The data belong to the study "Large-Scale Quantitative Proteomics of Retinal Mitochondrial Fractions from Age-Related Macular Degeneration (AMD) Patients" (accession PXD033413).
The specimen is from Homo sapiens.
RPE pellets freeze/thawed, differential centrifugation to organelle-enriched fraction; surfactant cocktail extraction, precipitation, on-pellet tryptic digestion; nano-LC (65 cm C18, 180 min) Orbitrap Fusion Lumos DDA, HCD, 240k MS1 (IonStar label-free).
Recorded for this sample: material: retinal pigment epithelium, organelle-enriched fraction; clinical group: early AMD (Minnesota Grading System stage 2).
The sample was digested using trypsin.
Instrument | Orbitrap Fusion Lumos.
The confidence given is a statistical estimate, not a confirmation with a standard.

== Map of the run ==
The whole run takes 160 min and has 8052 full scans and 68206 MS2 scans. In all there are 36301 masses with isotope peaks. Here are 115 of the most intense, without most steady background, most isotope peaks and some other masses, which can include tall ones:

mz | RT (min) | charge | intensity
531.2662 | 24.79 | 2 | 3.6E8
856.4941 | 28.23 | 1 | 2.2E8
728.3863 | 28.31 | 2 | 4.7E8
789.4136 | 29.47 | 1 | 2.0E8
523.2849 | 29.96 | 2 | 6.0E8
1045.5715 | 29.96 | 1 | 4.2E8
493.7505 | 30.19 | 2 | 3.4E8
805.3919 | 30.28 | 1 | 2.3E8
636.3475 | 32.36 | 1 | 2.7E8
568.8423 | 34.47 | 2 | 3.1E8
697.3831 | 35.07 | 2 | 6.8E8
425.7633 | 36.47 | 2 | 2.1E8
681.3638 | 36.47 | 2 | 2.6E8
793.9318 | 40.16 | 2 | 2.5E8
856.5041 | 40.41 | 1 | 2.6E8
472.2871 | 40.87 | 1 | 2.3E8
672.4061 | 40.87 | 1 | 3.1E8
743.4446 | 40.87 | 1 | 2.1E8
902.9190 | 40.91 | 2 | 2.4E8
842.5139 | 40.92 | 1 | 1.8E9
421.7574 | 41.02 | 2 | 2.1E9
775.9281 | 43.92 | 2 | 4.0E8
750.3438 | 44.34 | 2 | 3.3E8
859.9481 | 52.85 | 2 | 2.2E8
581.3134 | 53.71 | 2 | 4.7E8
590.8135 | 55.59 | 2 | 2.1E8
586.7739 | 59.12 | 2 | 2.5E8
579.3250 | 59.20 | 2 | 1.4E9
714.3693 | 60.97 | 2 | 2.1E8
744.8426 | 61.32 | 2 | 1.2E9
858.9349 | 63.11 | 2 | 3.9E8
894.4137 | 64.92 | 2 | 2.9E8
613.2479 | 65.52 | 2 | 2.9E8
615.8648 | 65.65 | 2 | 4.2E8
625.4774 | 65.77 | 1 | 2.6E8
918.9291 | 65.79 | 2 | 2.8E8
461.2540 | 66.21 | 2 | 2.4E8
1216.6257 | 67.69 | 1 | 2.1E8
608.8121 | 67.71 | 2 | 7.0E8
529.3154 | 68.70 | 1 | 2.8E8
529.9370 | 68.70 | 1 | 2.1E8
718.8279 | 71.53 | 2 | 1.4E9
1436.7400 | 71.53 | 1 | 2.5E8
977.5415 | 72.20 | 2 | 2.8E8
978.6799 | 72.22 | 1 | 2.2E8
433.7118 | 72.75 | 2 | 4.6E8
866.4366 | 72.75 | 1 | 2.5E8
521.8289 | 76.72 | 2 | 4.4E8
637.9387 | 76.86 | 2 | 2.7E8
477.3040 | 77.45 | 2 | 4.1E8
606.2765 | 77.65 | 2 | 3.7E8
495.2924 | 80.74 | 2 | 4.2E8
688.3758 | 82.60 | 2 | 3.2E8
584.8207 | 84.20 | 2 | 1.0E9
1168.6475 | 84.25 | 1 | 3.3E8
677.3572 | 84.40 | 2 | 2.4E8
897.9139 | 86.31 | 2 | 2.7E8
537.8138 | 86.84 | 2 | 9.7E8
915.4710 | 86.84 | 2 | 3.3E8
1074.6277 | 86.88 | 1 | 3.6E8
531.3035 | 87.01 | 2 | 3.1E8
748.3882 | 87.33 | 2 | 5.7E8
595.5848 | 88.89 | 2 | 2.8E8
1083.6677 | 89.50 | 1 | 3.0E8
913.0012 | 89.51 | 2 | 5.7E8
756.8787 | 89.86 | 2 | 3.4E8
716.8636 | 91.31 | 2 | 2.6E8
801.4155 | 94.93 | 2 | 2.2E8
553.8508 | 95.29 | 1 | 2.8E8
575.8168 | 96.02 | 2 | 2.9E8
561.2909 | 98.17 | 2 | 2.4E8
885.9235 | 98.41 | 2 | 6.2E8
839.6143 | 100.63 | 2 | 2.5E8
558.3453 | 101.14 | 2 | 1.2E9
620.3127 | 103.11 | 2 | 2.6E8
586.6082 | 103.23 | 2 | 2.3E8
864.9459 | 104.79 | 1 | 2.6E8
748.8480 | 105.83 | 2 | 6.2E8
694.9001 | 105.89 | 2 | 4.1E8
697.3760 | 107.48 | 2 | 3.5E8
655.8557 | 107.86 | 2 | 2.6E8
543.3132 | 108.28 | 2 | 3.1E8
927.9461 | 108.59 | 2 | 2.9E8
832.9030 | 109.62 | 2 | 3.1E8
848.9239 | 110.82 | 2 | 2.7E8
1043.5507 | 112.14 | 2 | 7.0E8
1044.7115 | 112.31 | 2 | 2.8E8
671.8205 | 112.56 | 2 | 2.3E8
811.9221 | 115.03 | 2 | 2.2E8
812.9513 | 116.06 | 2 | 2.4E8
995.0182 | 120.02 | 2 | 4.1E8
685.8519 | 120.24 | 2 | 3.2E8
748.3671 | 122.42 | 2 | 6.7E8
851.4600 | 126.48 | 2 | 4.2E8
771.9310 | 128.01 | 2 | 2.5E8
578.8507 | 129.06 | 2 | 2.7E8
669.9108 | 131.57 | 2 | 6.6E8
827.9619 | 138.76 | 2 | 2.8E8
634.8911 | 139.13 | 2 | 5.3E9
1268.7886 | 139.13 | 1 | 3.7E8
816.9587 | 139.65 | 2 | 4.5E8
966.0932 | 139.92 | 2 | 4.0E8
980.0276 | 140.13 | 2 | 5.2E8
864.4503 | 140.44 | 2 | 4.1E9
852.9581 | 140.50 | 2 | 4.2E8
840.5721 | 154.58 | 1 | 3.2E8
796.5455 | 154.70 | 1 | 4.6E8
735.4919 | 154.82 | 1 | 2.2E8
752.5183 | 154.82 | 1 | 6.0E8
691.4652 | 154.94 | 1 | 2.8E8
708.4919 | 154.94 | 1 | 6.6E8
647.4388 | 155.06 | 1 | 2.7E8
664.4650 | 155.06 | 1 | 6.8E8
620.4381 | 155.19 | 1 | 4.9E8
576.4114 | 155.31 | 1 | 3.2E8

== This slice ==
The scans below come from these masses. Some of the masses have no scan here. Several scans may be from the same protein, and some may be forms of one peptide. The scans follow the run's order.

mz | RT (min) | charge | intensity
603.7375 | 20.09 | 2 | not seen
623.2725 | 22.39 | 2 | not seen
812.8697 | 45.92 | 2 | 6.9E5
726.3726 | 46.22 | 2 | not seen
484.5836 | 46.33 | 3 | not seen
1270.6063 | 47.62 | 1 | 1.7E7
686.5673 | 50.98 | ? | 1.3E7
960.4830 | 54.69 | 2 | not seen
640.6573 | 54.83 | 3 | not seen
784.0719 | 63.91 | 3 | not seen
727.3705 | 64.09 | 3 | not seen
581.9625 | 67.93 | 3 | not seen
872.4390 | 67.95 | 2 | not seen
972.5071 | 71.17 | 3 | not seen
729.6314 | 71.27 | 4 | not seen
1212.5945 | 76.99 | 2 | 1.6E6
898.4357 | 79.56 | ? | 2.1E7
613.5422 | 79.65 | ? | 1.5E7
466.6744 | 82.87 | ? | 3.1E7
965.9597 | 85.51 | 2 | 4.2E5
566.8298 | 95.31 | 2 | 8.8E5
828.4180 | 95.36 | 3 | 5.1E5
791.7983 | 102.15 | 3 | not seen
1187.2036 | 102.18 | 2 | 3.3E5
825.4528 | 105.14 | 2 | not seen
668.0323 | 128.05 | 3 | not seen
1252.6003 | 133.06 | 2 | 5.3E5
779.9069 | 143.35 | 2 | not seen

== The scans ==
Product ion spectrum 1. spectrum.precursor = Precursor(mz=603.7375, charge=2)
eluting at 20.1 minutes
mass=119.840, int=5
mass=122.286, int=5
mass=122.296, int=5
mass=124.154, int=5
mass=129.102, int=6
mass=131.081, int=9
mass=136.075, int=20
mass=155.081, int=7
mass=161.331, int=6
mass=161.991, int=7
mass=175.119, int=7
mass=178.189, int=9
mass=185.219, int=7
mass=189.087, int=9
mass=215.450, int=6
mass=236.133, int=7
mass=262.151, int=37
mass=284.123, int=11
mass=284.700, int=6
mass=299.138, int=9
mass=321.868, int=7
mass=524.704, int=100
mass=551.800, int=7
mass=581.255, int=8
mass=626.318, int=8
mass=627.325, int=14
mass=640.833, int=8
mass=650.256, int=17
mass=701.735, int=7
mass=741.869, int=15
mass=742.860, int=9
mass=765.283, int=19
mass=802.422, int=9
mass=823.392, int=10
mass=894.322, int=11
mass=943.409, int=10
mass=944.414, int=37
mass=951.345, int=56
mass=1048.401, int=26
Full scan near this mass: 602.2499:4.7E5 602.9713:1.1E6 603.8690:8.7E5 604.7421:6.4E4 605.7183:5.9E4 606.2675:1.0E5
Peak labels: 175.119 y1 +R; 650.256 y5; 765.283 y6 +D; 894.322 y7 +E; 951.345 y8 +G; 1048.401 y9 +P; 524.704 y9^2; 131.081 a2; 155.081 int(PG); 284.123 int(PGE)
Proposed peptide: SAPGEDEEC(cam)GR - 99%

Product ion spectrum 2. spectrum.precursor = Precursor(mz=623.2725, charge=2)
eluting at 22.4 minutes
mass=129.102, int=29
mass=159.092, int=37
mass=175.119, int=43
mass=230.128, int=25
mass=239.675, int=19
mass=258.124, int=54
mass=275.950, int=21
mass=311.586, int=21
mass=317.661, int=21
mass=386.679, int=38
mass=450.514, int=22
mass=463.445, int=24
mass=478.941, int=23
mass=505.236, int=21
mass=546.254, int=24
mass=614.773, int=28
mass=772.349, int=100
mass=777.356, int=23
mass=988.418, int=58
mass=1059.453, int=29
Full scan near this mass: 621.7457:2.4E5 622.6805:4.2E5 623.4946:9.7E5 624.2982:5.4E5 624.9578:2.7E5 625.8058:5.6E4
Peak labels: 175.119 y1 +R; 546.254 y4 +HD(-h2o)H; 772.349 y6 +PE; 386.679 y6^2; 988.418 y8 +SE; 1059.453 y9 +A; 258.124 b2 +WA; 230.128 a2; 159.092 immonium W
Proposed peptide: WASEPEHD(-h2o)HR - 85%

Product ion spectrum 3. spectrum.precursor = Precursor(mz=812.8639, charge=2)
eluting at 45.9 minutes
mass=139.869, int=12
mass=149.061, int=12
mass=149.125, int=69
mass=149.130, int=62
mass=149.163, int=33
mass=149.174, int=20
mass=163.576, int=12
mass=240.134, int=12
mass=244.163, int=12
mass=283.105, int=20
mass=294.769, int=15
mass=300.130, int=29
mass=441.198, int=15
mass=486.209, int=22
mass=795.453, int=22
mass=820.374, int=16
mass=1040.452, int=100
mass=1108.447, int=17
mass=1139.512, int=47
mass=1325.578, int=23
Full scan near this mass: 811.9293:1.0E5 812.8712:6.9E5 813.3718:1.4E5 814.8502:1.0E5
Peak labels: 820.374 y7; 1040.452 y9 +GY; 1139.512 y10 +V; 1325.578 y11 +W; 300.130 b3 +GNQ; 486.209 b4 +W; 283.105 b3-NH3
Proposed peptide: GNQWVGYDDQESVK - 90%

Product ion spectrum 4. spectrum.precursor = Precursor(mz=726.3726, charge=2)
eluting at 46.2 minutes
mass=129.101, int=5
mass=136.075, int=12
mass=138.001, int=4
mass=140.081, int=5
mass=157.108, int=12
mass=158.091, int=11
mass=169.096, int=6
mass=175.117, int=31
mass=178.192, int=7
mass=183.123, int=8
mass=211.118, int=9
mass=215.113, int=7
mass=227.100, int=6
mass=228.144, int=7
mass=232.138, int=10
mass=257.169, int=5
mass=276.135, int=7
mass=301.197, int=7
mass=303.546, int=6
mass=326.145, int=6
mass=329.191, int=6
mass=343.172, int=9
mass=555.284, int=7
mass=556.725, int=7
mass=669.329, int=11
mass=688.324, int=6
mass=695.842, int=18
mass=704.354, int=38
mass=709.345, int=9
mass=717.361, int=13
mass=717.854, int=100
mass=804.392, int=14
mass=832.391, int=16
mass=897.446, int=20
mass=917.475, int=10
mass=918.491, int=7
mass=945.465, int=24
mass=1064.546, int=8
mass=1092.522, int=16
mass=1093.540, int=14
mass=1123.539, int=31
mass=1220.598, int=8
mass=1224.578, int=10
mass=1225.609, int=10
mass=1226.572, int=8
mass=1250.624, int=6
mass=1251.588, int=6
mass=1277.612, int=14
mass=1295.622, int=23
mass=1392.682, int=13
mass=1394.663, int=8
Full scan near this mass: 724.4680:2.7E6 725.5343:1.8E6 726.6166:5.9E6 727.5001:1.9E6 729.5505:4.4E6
Peak labels: 175.117 y1 +R; 232.138 y2 +G; 897.446 y7; 1123.539 y9 +PE; 1224.578 y10 +T; 1295.622 y11 +A; 228.144 b2 +RA; 329.191 b3 +T; 555.284 b5 +PE; 669.329 b6 +N; 832.391 b7 +Y; 945.465 b8 +L; 1092.522 b9 +F; 1220.598 b10 +Q; 1277.612 b11 +G; 157.108 y1-H2O; 158.091 y1-NH3; 215.113 y2-NH3; 343.172 y3-NH3; 211.118 b2-NH3; 301.197 a3; 804.392 a7; 917.475 a8; 1064.546 a9; 717.361 precursor-H2O^2; 717.854 precursor-NH3^2; 227.100 int(PE); 136.075 immonium Y
Proposed peptide: RATPENYLFQGR - 99%

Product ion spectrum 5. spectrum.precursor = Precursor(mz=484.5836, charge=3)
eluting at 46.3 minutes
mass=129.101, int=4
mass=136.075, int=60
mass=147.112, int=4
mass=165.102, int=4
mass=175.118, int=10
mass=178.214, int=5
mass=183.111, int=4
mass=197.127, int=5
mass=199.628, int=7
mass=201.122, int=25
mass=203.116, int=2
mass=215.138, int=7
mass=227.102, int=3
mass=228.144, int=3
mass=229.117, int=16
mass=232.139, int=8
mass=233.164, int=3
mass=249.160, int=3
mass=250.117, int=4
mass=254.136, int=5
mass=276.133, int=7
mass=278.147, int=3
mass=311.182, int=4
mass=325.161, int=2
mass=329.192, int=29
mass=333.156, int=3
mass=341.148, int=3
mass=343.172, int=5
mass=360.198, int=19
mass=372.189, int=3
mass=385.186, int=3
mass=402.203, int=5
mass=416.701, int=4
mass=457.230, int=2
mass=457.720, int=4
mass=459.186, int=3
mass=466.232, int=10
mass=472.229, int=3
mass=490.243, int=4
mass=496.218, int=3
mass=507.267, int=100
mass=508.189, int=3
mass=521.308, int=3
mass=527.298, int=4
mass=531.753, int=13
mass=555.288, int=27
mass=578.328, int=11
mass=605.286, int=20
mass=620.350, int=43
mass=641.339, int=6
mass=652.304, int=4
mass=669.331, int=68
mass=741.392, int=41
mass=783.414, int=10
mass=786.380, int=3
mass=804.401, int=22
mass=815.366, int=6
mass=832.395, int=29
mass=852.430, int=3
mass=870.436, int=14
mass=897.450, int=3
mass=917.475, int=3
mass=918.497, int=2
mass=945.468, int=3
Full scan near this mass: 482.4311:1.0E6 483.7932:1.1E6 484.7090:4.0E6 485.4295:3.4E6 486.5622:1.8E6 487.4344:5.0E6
The same neutral mass as scan 4, in a different charge state and at about the same time. Recurring here: that scan's b3, b5, b6, b7, b8, y1, y2 and y7.
Peak labels: 175.118 y1 +R; 232.139 y2 +G; 360.198 y3 +Q; 507.267 y4 +F; 254.136 y4^2; 620.350 y5 +L; 783.414 y6 +Y; 897.450 y7 +N; 228.144 b2 +RA; 329.192 b3 +T; 165.102 b3^2; 555.288 b5 +PE; 278.147 b5^2; 669.331 b6 +N; 832.395 b7 +Y; 416.701 b7^2; 945.468 b8 +L; 343.172 y3-NH3; 490.243 y4-NH3; 311.182 b3-H2O; 652.304 b6-NH3; 815.366 b7-NH3; 641.339 a6; 804.401 a7; 227.102 int(PE); 276.133 int(FQ); 333.156 int(FQG); 136.075 immonium Y
Proposed peptide: RATPENYLFQGR - 99%

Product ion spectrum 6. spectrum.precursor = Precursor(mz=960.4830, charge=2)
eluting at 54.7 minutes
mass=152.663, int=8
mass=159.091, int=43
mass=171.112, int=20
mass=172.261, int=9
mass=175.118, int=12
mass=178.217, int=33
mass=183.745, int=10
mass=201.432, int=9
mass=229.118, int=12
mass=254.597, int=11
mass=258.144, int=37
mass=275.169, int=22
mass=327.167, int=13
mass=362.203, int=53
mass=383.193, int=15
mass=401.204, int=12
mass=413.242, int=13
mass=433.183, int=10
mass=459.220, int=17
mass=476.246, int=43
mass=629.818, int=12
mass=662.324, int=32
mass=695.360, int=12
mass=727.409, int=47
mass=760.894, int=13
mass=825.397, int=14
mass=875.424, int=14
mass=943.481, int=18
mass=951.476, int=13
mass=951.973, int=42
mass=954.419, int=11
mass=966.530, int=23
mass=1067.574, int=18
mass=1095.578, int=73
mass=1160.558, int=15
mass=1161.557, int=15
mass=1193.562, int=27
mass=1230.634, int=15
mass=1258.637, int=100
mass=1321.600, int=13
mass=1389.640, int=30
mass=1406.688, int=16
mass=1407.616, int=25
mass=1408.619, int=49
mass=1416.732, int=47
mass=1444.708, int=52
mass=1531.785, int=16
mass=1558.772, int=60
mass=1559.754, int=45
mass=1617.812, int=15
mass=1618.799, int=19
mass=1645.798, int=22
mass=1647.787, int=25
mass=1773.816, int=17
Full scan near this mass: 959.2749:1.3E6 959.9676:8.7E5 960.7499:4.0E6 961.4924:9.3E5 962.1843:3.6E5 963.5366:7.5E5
Peak labels: 275.169 y2 +QK; 362.203 y3 +S; 476.246 y4 +N; 662.324 y5 +W; 825.397 y6 +Y; 954.419 y7 +E; 1193.562 y10 +PAA; 1406.688 y12 +GR; 875.424 y15^2 +TEL; 171.112 b2 +AV; 401.204 b4 +TE; 727.409 b7 +LGR; 966.530 b10 +PAA; 1095.578 b11 +E; 1258.637 b12 +Y; 629.818 b12^2; 1444.708 b13 +W; 1558.772 b14 +N; 1645.798 b15 +S; 258.144 y2-NH3; 459.220 y4-NH3; 1389.640 y12-NH3; 383.193 b4-H2O; 1416.732 a13; 951.476 precursor-H2O^2; 951.973 precursor-NH3^2; 159.091 immonium W
Proposed peptide: AVTELGRPAAEYWNSQK - 99%

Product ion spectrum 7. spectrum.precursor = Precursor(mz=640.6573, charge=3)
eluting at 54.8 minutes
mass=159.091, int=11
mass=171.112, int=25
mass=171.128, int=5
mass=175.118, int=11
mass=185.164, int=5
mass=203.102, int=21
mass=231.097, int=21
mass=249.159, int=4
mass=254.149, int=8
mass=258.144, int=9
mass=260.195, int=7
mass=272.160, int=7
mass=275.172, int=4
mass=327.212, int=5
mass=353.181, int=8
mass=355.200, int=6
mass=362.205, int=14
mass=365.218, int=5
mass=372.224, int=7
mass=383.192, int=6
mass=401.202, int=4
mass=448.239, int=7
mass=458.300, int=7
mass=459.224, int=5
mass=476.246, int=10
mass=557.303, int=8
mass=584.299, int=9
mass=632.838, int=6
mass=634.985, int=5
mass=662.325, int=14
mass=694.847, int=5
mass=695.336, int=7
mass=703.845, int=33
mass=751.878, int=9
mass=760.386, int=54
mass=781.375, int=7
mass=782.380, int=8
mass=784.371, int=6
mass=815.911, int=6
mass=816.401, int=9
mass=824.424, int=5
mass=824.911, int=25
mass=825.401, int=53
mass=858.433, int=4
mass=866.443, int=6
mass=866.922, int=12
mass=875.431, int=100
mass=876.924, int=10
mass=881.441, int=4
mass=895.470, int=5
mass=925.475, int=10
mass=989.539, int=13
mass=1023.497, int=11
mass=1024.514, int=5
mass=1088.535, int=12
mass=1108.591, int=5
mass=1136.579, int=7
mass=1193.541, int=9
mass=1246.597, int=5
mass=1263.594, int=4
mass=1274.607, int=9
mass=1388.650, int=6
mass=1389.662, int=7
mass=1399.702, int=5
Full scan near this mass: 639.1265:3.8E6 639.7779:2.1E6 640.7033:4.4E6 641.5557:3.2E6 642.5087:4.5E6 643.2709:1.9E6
Same neutral mass as scan 6, at another charge and at about the same time. Recurring here: scan 6's b2, b4, y2, y3, y4, y5 and y15^2.
Peak labels: 275.172 y2 +QK; 362.205 y3 +S; 476.246 y4 +N; 662.325 y5 +W; 703.845 y12^2; 760.386 y13^2 +L; 824.911 y14^2 +E; 875.431 y15^2 +T; 171.112 b2 +AV; 272.160 b3 +T; 401.202 b4 +E; 258.144 y2-NH3; 459.224 y4-NH3; 1389.662 y12-NH3; 695.336 y12-NH3^2; 751.878 y13-NH3^2; 816.401 y14-NH3^2; 866.922 y15-NH3^2; 254.149 b3-H2O; 383.192 b4-H2O; 355.200 b7-H2O^2; 634.985 precursor-NH3^3; 203.102 int(TE-CO); 231.097 int(TE); 327.212 int(LGR); 159.091 immonium W
Proposed peptide: AVTELGRPAAEYWNSQK - 99%

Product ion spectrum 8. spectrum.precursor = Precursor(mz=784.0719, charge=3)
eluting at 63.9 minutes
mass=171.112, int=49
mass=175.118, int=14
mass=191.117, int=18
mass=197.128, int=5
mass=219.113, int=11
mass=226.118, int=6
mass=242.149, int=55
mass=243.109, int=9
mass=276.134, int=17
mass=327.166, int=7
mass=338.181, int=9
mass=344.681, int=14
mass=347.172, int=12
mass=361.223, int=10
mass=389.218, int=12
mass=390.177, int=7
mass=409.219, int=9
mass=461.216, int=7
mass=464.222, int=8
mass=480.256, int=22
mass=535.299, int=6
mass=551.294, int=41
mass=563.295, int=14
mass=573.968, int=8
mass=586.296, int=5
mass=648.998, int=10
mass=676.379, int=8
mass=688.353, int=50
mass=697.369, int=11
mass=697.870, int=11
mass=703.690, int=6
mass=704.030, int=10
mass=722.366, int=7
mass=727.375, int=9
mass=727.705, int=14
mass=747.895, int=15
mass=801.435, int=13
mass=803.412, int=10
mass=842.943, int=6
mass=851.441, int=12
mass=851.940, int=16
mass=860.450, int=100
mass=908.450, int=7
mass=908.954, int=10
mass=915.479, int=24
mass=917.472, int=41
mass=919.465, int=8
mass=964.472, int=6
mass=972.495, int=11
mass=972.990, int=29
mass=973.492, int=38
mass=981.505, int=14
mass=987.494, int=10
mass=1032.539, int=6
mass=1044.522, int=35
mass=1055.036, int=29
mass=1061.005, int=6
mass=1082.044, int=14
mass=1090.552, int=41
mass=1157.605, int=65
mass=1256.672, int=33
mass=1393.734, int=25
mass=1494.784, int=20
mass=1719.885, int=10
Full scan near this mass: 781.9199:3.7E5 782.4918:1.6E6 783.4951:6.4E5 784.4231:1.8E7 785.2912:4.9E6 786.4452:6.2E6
Peak labels: 175.118 y1 +R; 338.181 y2 +Y; 409.219 y3 +A; 480.256 y4 +A; 551.294 y5 +A; 688.353 y6 +H; 344.681 y6^2; 801.435 y7 +L; 915.479 y8 +N; 1044.522 y9 +E; 1157.605 y10 +I; 1256.672 y11 +V; 1393.734 y12 +H; 697.369 y12^2; 1494.784 y13 +T; 747.895 y13^2; 1719.885 y15 +PQ; 860.450 y15^2; 917.472 y16^2 +N; 981.505 y17^2 +Q; 1055.036 y18^2 +F; 703.690 y18^3; 1090.552 y19^2 +A; 727.375 y19^3; 171.112 b2 +AV; 242.149 b3 +A; 389.218 b4 +F; 803.412 y14-NH3^2; 851.441 y15-H2O^2; 851.940 y15-NH3^2; 908.954 y16-NH3^2; 972.495 y17-H2O^2; 972.990 y17-NH3^2; 1082.044 y19-NH3^2; 361.223 a4; 191.117 int(AF-CO); 219.113 int(AF); 226.118 int(PQ); 243.109 int(QN); 276.134 int(FQ); 327.166 int(PQT); 347.172 int(AFQ); 390.177 int(FQN); 461.216 int(AFQN); 464.222 int(PQTH); 563.295 int(PQTHV); 676.379 int(PQTHVI); 697.870 y12^2 isotope; 704.030 y18^3 isotope; 727.705 y19^3 isotope; 973.492 y17-NH3^2 isotope
Proposed peptide: AVAFQNPQTHVIENLHAAAYR - 99%

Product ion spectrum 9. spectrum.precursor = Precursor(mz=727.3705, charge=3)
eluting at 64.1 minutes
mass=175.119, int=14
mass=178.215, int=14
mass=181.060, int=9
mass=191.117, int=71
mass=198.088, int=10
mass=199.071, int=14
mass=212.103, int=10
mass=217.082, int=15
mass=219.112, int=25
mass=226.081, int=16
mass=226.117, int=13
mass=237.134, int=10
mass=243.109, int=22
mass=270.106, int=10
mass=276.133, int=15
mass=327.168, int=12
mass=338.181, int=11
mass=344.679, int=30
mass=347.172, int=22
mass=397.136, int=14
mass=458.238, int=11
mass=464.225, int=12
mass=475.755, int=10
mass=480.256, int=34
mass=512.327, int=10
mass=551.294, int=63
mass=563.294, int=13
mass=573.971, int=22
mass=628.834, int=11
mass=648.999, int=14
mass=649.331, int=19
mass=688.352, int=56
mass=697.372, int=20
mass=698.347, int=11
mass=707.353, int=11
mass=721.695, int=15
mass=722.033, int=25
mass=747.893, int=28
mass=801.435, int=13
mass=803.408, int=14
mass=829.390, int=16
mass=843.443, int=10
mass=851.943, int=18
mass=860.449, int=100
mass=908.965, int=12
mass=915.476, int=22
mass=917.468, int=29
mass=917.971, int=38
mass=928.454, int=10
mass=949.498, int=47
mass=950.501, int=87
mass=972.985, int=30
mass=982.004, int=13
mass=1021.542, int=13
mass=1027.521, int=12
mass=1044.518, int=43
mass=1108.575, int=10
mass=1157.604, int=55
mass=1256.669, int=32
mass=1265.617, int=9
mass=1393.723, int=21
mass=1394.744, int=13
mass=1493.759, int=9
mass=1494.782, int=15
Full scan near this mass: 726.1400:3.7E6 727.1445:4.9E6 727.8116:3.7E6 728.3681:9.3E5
Relative to scan 8, this peptide measures about 170.10 Da lighter. The peaks in common include that scan's y10, y11, y12, y12^2, y13, y13^2, y15^2 and y16^2. Moved by the same mass: scan 8's b4 to 219.112 (b2 here).
Peak labels: 175.119 y1 +R; 338.181 y2 +Y; 480.256 y4 +AA; 551.294 y5 +A; 688.352 y6 +H; 344.679 y6^2; 801.435 y7 +L; 915.476 y8 +N; 458.238 y8^2; 1044.518 y9 +E; 1157.604 y10 +I; 1256.669 y11 +V; 628.834 y11^2; 1393.723 y12 +H; 697.372 y12^2; 1494.782 y13 +T; 747.893 y13^2; 860.449 y15^2 +PQ; 917.468 y16^2 +N; 219.112 b2 +AF; 347.172 b3 +Q; 1265.617 b11; 803.408 y14-NH3^2; 851.943 y15-NH3^2; 908.965 y16-NH3^2; 972.985 y17-NH3^2; 191.117 a2; 721.695 precursor-NH3^3; 212.103 int(NP); 226.117 int(PQ); 237.134 int(HV); 243.109 int(QN); 276.133 int(FQ); 327.168 int(PQT); 464.225 int(PQTH); 563.294 int(PQTHV); 722.033 precursor-NH3^3 isotope; 917.971 y16^2 isotope
Proposed peptide: AFQNPQTHVIENLHAAAYR - 99%

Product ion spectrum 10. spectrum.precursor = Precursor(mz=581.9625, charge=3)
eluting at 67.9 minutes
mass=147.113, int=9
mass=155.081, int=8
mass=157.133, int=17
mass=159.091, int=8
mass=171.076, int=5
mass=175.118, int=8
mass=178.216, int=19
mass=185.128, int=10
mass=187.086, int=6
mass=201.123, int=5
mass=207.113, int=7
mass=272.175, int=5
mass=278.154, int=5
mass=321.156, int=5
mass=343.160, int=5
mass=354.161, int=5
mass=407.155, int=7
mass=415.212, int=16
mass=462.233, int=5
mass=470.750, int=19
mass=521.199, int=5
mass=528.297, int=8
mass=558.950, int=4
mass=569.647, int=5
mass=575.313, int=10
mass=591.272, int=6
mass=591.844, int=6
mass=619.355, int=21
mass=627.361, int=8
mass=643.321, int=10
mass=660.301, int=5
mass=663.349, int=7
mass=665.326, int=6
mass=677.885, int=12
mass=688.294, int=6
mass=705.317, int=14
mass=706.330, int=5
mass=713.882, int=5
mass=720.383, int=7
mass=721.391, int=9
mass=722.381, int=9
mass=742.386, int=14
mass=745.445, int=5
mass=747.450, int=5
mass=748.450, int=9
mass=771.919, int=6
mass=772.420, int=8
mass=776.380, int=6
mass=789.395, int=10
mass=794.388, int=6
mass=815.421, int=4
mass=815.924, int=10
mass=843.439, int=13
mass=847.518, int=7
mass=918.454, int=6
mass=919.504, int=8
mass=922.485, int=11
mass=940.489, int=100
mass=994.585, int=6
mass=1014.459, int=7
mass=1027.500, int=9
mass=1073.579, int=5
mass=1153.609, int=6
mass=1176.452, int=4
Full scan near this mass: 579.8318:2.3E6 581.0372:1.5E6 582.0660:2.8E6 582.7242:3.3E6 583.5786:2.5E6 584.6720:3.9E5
Peak labels: 147.113 y1 +K; 278.154 y2 +M; 415.212 y3 +H; 528.297 y4 +I; 643.321 y5 +D; 742.386 y6 +V; 843.439 y7 +T; 940.489 y8 +P; 470.750 y8^2; 1153.609 y10 +NV; 185.128 b2 +LA; 462.233 b5 +GGY; 591.272 b6 +E; 705.317 b7 +N; 922.485 y8-H2O; 688.294 b7-NH3; 157.133 a2; 201.123 int(TV); 343.160 int(ENV); 407.155 int(YEN); 663.349 int(PTVDIH)
Proposed peptide: LAGGYENVPTVDIHMK - 99%

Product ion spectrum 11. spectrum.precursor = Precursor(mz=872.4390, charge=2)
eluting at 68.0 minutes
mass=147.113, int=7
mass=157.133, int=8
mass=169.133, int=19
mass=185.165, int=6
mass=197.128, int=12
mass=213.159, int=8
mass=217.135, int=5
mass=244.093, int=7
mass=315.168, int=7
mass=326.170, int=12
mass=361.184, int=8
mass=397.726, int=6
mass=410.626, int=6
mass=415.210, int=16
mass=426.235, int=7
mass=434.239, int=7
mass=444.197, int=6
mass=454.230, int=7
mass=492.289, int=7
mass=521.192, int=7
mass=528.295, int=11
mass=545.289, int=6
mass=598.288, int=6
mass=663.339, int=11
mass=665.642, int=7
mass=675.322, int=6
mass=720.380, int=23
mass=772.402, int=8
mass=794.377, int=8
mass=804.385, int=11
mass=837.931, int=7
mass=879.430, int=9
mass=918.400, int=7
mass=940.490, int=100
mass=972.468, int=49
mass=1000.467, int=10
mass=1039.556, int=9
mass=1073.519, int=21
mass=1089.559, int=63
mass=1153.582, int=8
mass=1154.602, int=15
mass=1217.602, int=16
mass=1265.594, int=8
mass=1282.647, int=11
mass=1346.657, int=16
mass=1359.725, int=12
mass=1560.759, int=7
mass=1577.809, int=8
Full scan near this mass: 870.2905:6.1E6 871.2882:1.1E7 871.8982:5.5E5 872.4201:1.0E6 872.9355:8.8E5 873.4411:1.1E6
Same neutral mass as scan 10, at another charge and at about the same time. Recurring here: scan 10's y1, y3, y4 and y8.
Peak labels: 147.113 y1 +K; 415.210 y3 +HM; 528.295 y4 +I; 940.490 y8; 1039.556 y9 +V; 1282.647 y11 +EN; 804.385 b8; 157.133 a2
Proposed peptide: LAGGYENVPTVDIHMK - 90%

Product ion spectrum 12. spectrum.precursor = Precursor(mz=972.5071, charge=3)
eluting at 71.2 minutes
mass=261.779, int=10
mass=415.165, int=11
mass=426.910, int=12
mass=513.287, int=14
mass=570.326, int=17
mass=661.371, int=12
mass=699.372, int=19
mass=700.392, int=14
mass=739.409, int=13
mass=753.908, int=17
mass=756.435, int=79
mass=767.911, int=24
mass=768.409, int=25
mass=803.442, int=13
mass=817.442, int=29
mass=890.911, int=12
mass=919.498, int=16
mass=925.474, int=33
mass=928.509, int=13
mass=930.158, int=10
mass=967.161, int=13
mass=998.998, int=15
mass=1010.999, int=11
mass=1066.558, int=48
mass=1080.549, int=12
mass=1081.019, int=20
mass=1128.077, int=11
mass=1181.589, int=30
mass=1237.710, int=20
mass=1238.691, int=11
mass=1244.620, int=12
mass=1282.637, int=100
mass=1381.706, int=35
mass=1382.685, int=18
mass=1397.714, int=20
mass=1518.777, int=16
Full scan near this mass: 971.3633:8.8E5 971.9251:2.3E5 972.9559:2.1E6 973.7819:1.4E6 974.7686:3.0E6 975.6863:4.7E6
Peak labels: 756.435 y7; 919.498 y8 +Y; 1066.558 y9 +F; 1181.589 y10 +D; 1282.637 y11 +T; 1381.706 y12 +V; 1518.777 y13 +H; 1128.077 y19^2; 661.371 b6; 513.287 b9^2 +HNL; 1237.710 b11 +LV; 699.372 b12^2 +C(cam); 767.911 b13^2 +H; 817.442 b14^2 +V; 925.474 b16^2 +TD; 998.998 b17^2 +F; 1080.549 b18^2 +Y; 739.409 y7-NH3; 768.409 b13^2 isotope
Proposed peptide: KGPLQHHNLLVC(cam)HVTDFYPGSIQVR - 90%

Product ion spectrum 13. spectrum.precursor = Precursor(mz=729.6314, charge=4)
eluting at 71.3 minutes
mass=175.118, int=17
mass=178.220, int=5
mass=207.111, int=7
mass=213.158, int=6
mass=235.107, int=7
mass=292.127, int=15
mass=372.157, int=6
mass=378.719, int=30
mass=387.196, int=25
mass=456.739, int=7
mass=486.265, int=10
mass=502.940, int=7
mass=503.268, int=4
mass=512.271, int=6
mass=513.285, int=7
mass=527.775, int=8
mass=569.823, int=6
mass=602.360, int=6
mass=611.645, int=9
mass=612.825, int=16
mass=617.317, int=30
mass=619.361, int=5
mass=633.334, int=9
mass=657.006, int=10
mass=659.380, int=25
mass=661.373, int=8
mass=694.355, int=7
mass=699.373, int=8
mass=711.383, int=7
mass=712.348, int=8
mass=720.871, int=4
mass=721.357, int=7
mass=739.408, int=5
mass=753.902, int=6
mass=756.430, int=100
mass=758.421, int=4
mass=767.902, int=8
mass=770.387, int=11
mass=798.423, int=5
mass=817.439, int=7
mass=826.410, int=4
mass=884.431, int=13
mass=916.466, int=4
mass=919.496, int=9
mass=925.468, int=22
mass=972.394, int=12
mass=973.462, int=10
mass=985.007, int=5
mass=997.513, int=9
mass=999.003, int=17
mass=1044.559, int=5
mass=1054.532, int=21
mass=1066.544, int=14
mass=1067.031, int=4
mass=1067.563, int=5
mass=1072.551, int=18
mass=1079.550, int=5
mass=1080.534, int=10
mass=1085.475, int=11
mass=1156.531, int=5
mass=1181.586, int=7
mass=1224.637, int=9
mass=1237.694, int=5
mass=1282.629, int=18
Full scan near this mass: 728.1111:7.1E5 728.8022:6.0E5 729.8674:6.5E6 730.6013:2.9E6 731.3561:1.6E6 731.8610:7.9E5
The same neutral mass as scan 12, in a different charge state and at about the same time. The peaks in common include scan 12's b14^2, b16^2, b17^2, b18^2, y7, y8, y10 and y11.
Peak labels: 175.118 y1 +R; 602.360 y5; 659.380 y6 +G; 756.430 y7 +P; 378.719 y7^2; 919.496 y8 +Y; 1181.586 y10 +DF; 1282.629 y11 +T; 661.373 b6; 798.423 b7 +H; 456.739 b8^2 +N; 513.285 b9^2 +L; 569.823 b10^2 +L; 1237.694 b11 +V; 619.361 b11^2; 699.373 b12^2 +C(cam); 767.902 b13^2 +H; 512.271 b13^3; 817.439 b14^2 +V; 925.468 b16^2 +TD; 617.317 b16^3; 999.003 b17^2 +F; 1080.534 b18^2 +Y; 739.408 y7-NH3; 916.466 b16-H2O^2; 213.158 int(LV)
Proposed peptide: KGPLQHHNLLVC(cam)HVTDFYPGSIQVR - 99%

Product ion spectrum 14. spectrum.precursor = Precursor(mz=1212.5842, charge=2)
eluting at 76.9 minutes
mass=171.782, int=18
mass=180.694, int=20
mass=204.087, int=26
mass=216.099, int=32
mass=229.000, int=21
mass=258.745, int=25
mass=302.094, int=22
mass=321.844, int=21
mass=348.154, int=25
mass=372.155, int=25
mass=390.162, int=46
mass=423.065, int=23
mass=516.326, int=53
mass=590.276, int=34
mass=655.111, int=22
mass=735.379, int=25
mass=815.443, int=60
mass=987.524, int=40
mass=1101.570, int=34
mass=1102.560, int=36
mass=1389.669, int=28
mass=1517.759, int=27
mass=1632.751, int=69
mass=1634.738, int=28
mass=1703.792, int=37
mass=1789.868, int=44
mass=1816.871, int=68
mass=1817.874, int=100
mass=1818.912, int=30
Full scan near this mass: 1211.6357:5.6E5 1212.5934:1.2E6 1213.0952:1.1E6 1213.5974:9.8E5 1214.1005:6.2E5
Peak labels: 516.326 b4; 815.443 b7 +PSD; 987.524 b9 +TA; 1101.570 b10 +N; 1389.669 b13 +SSN; 1632.751 b15 +QD; 1703.792 b16 +A; 1816.871 b17 +L; 590.276 y6-H2O; 216.099 int(NT); 390.162 int(SSNT); 1817.874 b17 isotope
Proposed peptide: VLFRPSDTANSSNQDALSSNTSL - 90%

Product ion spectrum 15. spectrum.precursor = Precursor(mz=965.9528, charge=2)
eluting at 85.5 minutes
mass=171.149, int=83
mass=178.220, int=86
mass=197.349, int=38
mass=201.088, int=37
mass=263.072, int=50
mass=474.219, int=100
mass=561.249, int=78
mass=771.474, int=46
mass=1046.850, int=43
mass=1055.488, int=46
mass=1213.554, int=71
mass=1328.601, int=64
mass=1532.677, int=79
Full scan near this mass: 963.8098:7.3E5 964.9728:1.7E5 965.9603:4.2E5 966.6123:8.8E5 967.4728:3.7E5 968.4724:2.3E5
Peak labels: 474.219 y4; 561.249 y5 +S; 1055.488 y10; 1213.554 y12 +SA; 1328.601 y13 +D; 1532.677 y15 +GF; 171.149 a2; 201.088 int(AE)
Proposed peptide: VVAEGFDSAN(-nh3)GINISPDDK - 20% / VVAEGFDSANGIN(-nh3)ISPDDK - 20%

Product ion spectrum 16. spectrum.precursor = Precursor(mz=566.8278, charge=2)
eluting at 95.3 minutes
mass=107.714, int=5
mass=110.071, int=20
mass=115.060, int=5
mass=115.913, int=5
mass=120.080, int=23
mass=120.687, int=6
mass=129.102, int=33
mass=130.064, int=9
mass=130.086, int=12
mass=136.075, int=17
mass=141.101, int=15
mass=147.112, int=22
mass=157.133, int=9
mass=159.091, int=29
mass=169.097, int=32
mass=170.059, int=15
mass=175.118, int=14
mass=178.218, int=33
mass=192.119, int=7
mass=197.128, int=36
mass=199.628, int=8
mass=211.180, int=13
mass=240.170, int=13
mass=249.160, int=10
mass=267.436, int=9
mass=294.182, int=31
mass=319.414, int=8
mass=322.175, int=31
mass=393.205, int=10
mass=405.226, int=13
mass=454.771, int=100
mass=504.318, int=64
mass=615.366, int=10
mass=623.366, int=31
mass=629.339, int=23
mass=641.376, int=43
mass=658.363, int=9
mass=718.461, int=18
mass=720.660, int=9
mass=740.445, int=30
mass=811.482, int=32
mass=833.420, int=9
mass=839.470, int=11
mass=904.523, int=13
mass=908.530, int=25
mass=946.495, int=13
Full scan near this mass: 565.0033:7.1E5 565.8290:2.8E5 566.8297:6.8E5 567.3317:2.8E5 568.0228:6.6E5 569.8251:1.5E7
Peak labels: 147.112 y1 +K; 294.182 y2 +F; 504.318 y4 +PI; 641.376 y5 +H; 740.445 y6 +V; 811.482 y7 +A; 908.530 y8 +P; 454.771 y8^2; 322.175 b3 +(pyro)-QLP; 629.339 b6 +AVH; 839.470 b8 +PI; 129.102 y1-H2O; 130.086 y1-NH3; 197.128 a2; 141.101 int(PA-CO); 169.097 int(PA); 405.226 int(PAVH); 110.071 immonium H; 120.080 immonium F
Proposed peptide: (pyro)-QLPAVHPIFK - 99%

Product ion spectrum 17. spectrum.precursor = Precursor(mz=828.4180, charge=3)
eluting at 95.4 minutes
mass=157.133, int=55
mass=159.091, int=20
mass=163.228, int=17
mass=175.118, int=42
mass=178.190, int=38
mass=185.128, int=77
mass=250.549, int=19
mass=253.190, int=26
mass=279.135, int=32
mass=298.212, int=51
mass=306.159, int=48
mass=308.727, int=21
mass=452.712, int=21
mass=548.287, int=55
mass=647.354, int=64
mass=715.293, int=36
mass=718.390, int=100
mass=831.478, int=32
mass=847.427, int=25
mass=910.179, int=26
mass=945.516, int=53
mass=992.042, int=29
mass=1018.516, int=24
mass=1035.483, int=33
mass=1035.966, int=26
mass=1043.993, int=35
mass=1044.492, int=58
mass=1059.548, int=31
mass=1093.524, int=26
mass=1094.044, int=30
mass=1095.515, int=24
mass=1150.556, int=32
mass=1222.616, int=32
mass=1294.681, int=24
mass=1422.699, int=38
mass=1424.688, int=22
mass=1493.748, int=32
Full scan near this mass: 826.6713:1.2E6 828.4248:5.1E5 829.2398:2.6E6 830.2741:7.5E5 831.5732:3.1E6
Peak labels: 175.118 y1 +R; 306.159 y2 +M; 548.287 y4 +LE; 647.354 y5 +V; 718.390 y6 +A; 831.478 y7 +L; 945.516 y8 +N; 1059.548 y9 +N; 1222.616 y10 +Y; 1422.699 y12 +EA; 1493.748 y13 +A; 1043.993 y18^2; 1093.524 y19^2 +V; 185.128 b2 +LA; 298.212 b3 +L; 1424.688 b13; 1035.483 y18-NH3^2; 157.133 a2; 1044.492 y18^2 isotope
Proposed peptide: LALVNNNNHAEAYNNLAVLEMR - 99%

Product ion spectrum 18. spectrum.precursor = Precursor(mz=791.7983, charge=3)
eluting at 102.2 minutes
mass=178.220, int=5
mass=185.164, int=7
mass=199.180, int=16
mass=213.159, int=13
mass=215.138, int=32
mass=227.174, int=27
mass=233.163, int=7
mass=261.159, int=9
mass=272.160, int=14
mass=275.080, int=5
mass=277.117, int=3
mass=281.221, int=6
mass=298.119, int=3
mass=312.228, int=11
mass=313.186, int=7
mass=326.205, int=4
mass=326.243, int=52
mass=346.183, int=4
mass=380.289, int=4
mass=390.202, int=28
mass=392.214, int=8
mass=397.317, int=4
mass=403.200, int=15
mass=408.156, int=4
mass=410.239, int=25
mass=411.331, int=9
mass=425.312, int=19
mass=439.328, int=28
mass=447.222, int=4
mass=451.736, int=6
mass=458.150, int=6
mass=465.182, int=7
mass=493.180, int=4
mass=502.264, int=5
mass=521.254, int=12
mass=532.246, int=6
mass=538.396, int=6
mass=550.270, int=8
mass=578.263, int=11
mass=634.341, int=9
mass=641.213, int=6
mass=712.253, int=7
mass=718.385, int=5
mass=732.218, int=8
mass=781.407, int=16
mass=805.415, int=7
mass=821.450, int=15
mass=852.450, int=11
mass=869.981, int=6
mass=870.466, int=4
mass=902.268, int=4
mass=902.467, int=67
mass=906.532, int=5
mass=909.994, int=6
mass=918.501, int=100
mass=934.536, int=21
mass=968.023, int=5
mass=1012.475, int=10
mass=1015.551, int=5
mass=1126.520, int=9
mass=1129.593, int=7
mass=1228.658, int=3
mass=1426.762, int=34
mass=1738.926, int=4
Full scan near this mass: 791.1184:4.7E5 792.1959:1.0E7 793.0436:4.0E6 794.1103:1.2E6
Peak labels: 346.183 y3 +GNR; 718.385 y7; 805.415 y8 +S; 902.467 y9 +P; 451.736 y9^2; 1015.551 y10 +I; 1129.593 y11 +N; 1228.658 y12 +V; 1426.762 y14 +PT; 821.450 y16^2 +SK; 1738.926 y17 +P; 869.981 y17^2; 918.501 y18^2 +P; 227.174 b2 +LI; 326.243 b3 +V; 439.328 b4 +L; 538.396 b5 +V; 909.994 y18-NH3^2; 199.180 a2; 411.331 a4; 185.164 int(IV-CO); 213.159 int(IV); 215.138 int(TI); 272.160 int(TIG); 312.228 int(VLV); 313.186 int(PSK); 410.239 int(PPSK); 425.312 int(IVLV)
Proposed peptide: LIVLVPPSKPTVNIPSSATIGNR - 99%

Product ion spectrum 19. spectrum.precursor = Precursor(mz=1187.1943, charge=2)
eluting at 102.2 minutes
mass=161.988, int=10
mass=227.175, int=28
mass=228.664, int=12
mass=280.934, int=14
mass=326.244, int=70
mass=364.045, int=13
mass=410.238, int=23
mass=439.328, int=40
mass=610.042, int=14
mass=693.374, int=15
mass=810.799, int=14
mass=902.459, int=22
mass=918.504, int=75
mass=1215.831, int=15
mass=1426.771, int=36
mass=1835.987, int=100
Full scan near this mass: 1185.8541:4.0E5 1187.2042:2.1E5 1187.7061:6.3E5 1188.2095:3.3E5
The same neutral mass as scan 18, in a different charge state and at about the same time. Recurring here: that scan's b2, b3, b4, y9, y14 and y18^2.
Peak labels: 902.459 y9; 1426.771 y14; 1835.987 y18; 918.504 y18^2; 227.175 b2 +LI; 326.244 b3 +V; 439.328 b4 +L; 410.238 int(PPSK)
Proposed peptide: LIVLVPPSKPTVNIPSSATIGNR - 90%

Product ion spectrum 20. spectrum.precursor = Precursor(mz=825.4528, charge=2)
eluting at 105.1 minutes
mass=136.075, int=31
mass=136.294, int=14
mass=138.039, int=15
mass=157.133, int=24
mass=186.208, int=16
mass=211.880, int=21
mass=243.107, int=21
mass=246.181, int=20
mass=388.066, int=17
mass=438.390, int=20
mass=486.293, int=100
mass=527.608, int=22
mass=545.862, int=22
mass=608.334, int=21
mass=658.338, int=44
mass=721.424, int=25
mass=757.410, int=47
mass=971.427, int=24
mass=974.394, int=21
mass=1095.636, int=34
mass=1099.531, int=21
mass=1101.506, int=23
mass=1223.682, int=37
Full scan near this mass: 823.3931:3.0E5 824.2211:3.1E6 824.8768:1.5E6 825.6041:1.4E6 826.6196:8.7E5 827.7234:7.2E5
Peak labels: 246.181 y2 +VK; 608.334 y5 +YQA; 721.424 y6 +L; 1095.636 y10; 1223.682 y11 +Q; 136.075 immonium Y
Proposed peptide: INQAQGFAVLYQAVK - 90%

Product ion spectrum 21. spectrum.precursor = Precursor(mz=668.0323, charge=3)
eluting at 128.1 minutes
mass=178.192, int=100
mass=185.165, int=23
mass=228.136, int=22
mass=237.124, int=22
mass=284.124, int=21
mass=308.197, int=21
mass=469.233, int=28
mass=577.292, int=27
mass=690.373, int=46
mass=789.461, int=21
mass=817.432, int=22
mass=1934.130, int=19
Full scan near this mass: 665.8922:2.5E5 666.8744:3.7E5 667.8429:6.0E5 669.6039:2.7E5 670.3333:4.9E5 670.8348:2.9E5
Peak labels: 577.292 y5; 690.373 y6 +L; 789.461 y7 +V; 817.432 b7; 284.124 int(PAD)
Proposed peptide: IAKDEIFPADLVLLSSDR - 60%

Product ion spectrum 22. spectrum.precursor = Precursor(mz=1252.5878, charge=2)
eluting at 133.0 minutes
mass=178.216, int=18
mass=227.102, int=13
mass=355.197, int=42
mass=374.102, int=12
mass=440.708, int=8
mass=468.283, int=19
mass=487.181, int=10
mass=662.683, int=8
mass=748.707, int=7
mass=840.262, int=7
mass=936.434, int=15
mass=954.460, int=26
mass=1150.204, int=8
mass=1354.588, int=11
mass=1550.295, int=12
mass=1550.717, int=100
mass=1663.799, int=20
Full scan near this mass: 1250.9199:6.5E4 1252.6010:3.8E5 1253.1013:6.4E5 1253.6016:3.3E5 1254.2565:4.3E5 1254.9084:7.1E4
Peak labels: 1354.588 y11; 1550.717 y13 +PV; 1663.799 y14 +L; 374.102 b3 +C(pyrocam)TE; 487.181 b4 +L; 954.460 b8; 936.434 b8-H2O; 227.102 int(PE); 355.197 int(PEK); 468.283 int(LPEK)
Proposed peptide: C(pyrocam)TELPEKLPVTTEMVEC(cam)SLER - 40%

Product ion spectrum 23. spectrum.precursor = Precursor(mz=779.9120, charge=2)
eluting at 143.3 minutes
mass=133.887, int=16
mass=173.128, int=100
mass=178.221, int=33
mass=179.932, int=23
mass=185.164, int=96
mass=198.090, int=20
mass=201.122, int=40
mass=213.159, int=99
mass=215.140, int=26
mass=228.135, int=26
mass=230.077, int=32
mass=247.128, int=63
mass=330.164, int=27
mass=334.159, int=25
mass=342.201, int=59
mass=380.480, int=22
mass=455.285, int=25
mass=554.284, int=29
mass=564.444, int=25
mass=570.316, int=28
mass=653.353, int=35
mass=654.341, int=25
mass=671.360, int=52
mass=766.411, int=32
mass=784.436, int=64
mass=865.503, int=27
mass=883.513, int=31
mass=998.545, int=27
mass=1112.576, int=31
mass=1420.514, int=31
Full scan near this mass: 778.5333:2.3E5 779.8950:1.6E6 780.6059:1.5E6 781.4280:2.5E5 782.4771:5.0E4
Peak labels: 247.128 y2 +ID; 334.159 y3 +S; 213.159 b2 +VL; 342.201 b3 +E; 455.285 b4 +L; 570.316 b5 +D; 671.360 b6 +T; 784.436 b7 +L; 883.513 b8 +V; 998.545 b9 +D; 1112.576 b10 +N; 653.353 b6-H2O; 865.503 b8-H2O; 185.164 a2; 173.128 int(LS-CO); 201.122 int(LS); 215.140 int(TL); 228.135 int(NL); 230.077 int(DN); 330.164 int(LDT)
Proposed peptide: VLELDTLVDNLSID - 99%

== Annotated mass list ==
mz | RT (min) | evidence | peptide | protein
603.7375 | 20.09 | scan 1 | SAPGEDEEC(cam)GR | SORT1
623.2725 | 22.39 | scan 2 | WASEPEHD(-h2o)HR | CYC1
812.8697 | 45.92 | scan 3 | GNQWVGYDDQESVK | CHI3L1
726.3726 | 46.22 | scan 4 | RATPENYLFQGR | HLA-DPB1
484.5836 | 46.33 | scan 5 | RATPENYLFQGR | HLA-DPB1
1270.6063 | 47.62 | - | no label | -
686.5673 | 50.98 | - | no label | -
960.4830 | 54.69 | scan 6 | AVTELGRPAAEYWNSQK | HLA-DPB1
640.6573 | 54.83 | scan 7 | AVTELGRPAAEYWNSQK | HLA-DPB1
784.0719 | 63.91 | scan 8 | AVAFQNPQTHVIENLHAAAYR | UQCRC2
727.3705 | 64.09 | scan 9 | AFQNPQTHVIENLHAAAYR | UQCRC2
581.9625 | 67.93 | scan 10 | LAGGYENVPTVDIHMK | PLOD3
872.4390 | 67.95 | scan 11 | LAGGYENVPTVDIHMK | PLOD3
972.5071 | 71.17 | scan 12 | KGPLQHHNLLVC(cam)HVTDFYPGSIQVR | HLA-DPB1
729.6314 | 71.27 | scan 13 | KGPLQHHNLLVC(cam)HVTDFYPGSIQVR | HLA-DPB1
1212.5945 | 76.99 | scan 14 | VLFRPSDTANSSNQDALSSNTSL | MMGT1
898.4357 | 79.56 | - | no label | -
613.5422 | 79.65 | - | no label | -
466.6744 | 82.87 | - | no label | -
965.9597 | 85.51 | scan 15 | VVAEGFDSAN(-nh3)GINISPDDK (only a guess) | PON2, if the peptide is right
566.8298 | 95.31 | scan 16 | (pyro)-QLPAVHPIFK | ALOX5
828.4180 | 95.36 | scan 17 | LALVNNNNHAEAYNNLAVLEMR | TTC8
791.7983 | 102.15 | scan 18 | LIVLVPPSKPTVNIPSSATIGNR | F11R
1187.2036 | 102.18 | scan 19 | LIVLVPPSKPTVNIPSSATIGNR | F11R
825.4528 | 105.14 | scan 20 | INQAQGFAVLYQAVK | KREMEN1
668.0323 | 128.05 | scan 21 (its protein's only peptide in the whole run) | IAKDEIFPADLVLLSSDR (uncertain) | ATP11B, if the peptide is right (rests on one peptide)
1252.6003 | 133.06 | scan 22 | C(pyrocam)TELPEKLPVTTEMVEC(cam)SLER (only a guess) | ALOX5, if the peptide is right
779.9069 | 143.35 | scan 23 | VLELDTLVDNLSID | PON2

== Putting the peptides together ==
- Scans 4, 5, 6, 7, 12 and 13: 3 peptides of HLA class II histocompatibility antigen, DP beta 1 chain (HLA-DPB1, P04440). These scans cover residues 30-41, 76-92 and 133-157 of its 258 residues.
- Scans 8 and 9: 2 peptides of Cytochrome b-c1 complex subunit 2, mitochondrial (UQCRC2, P22695). These scans cover residues 163-183 of its 453 residues.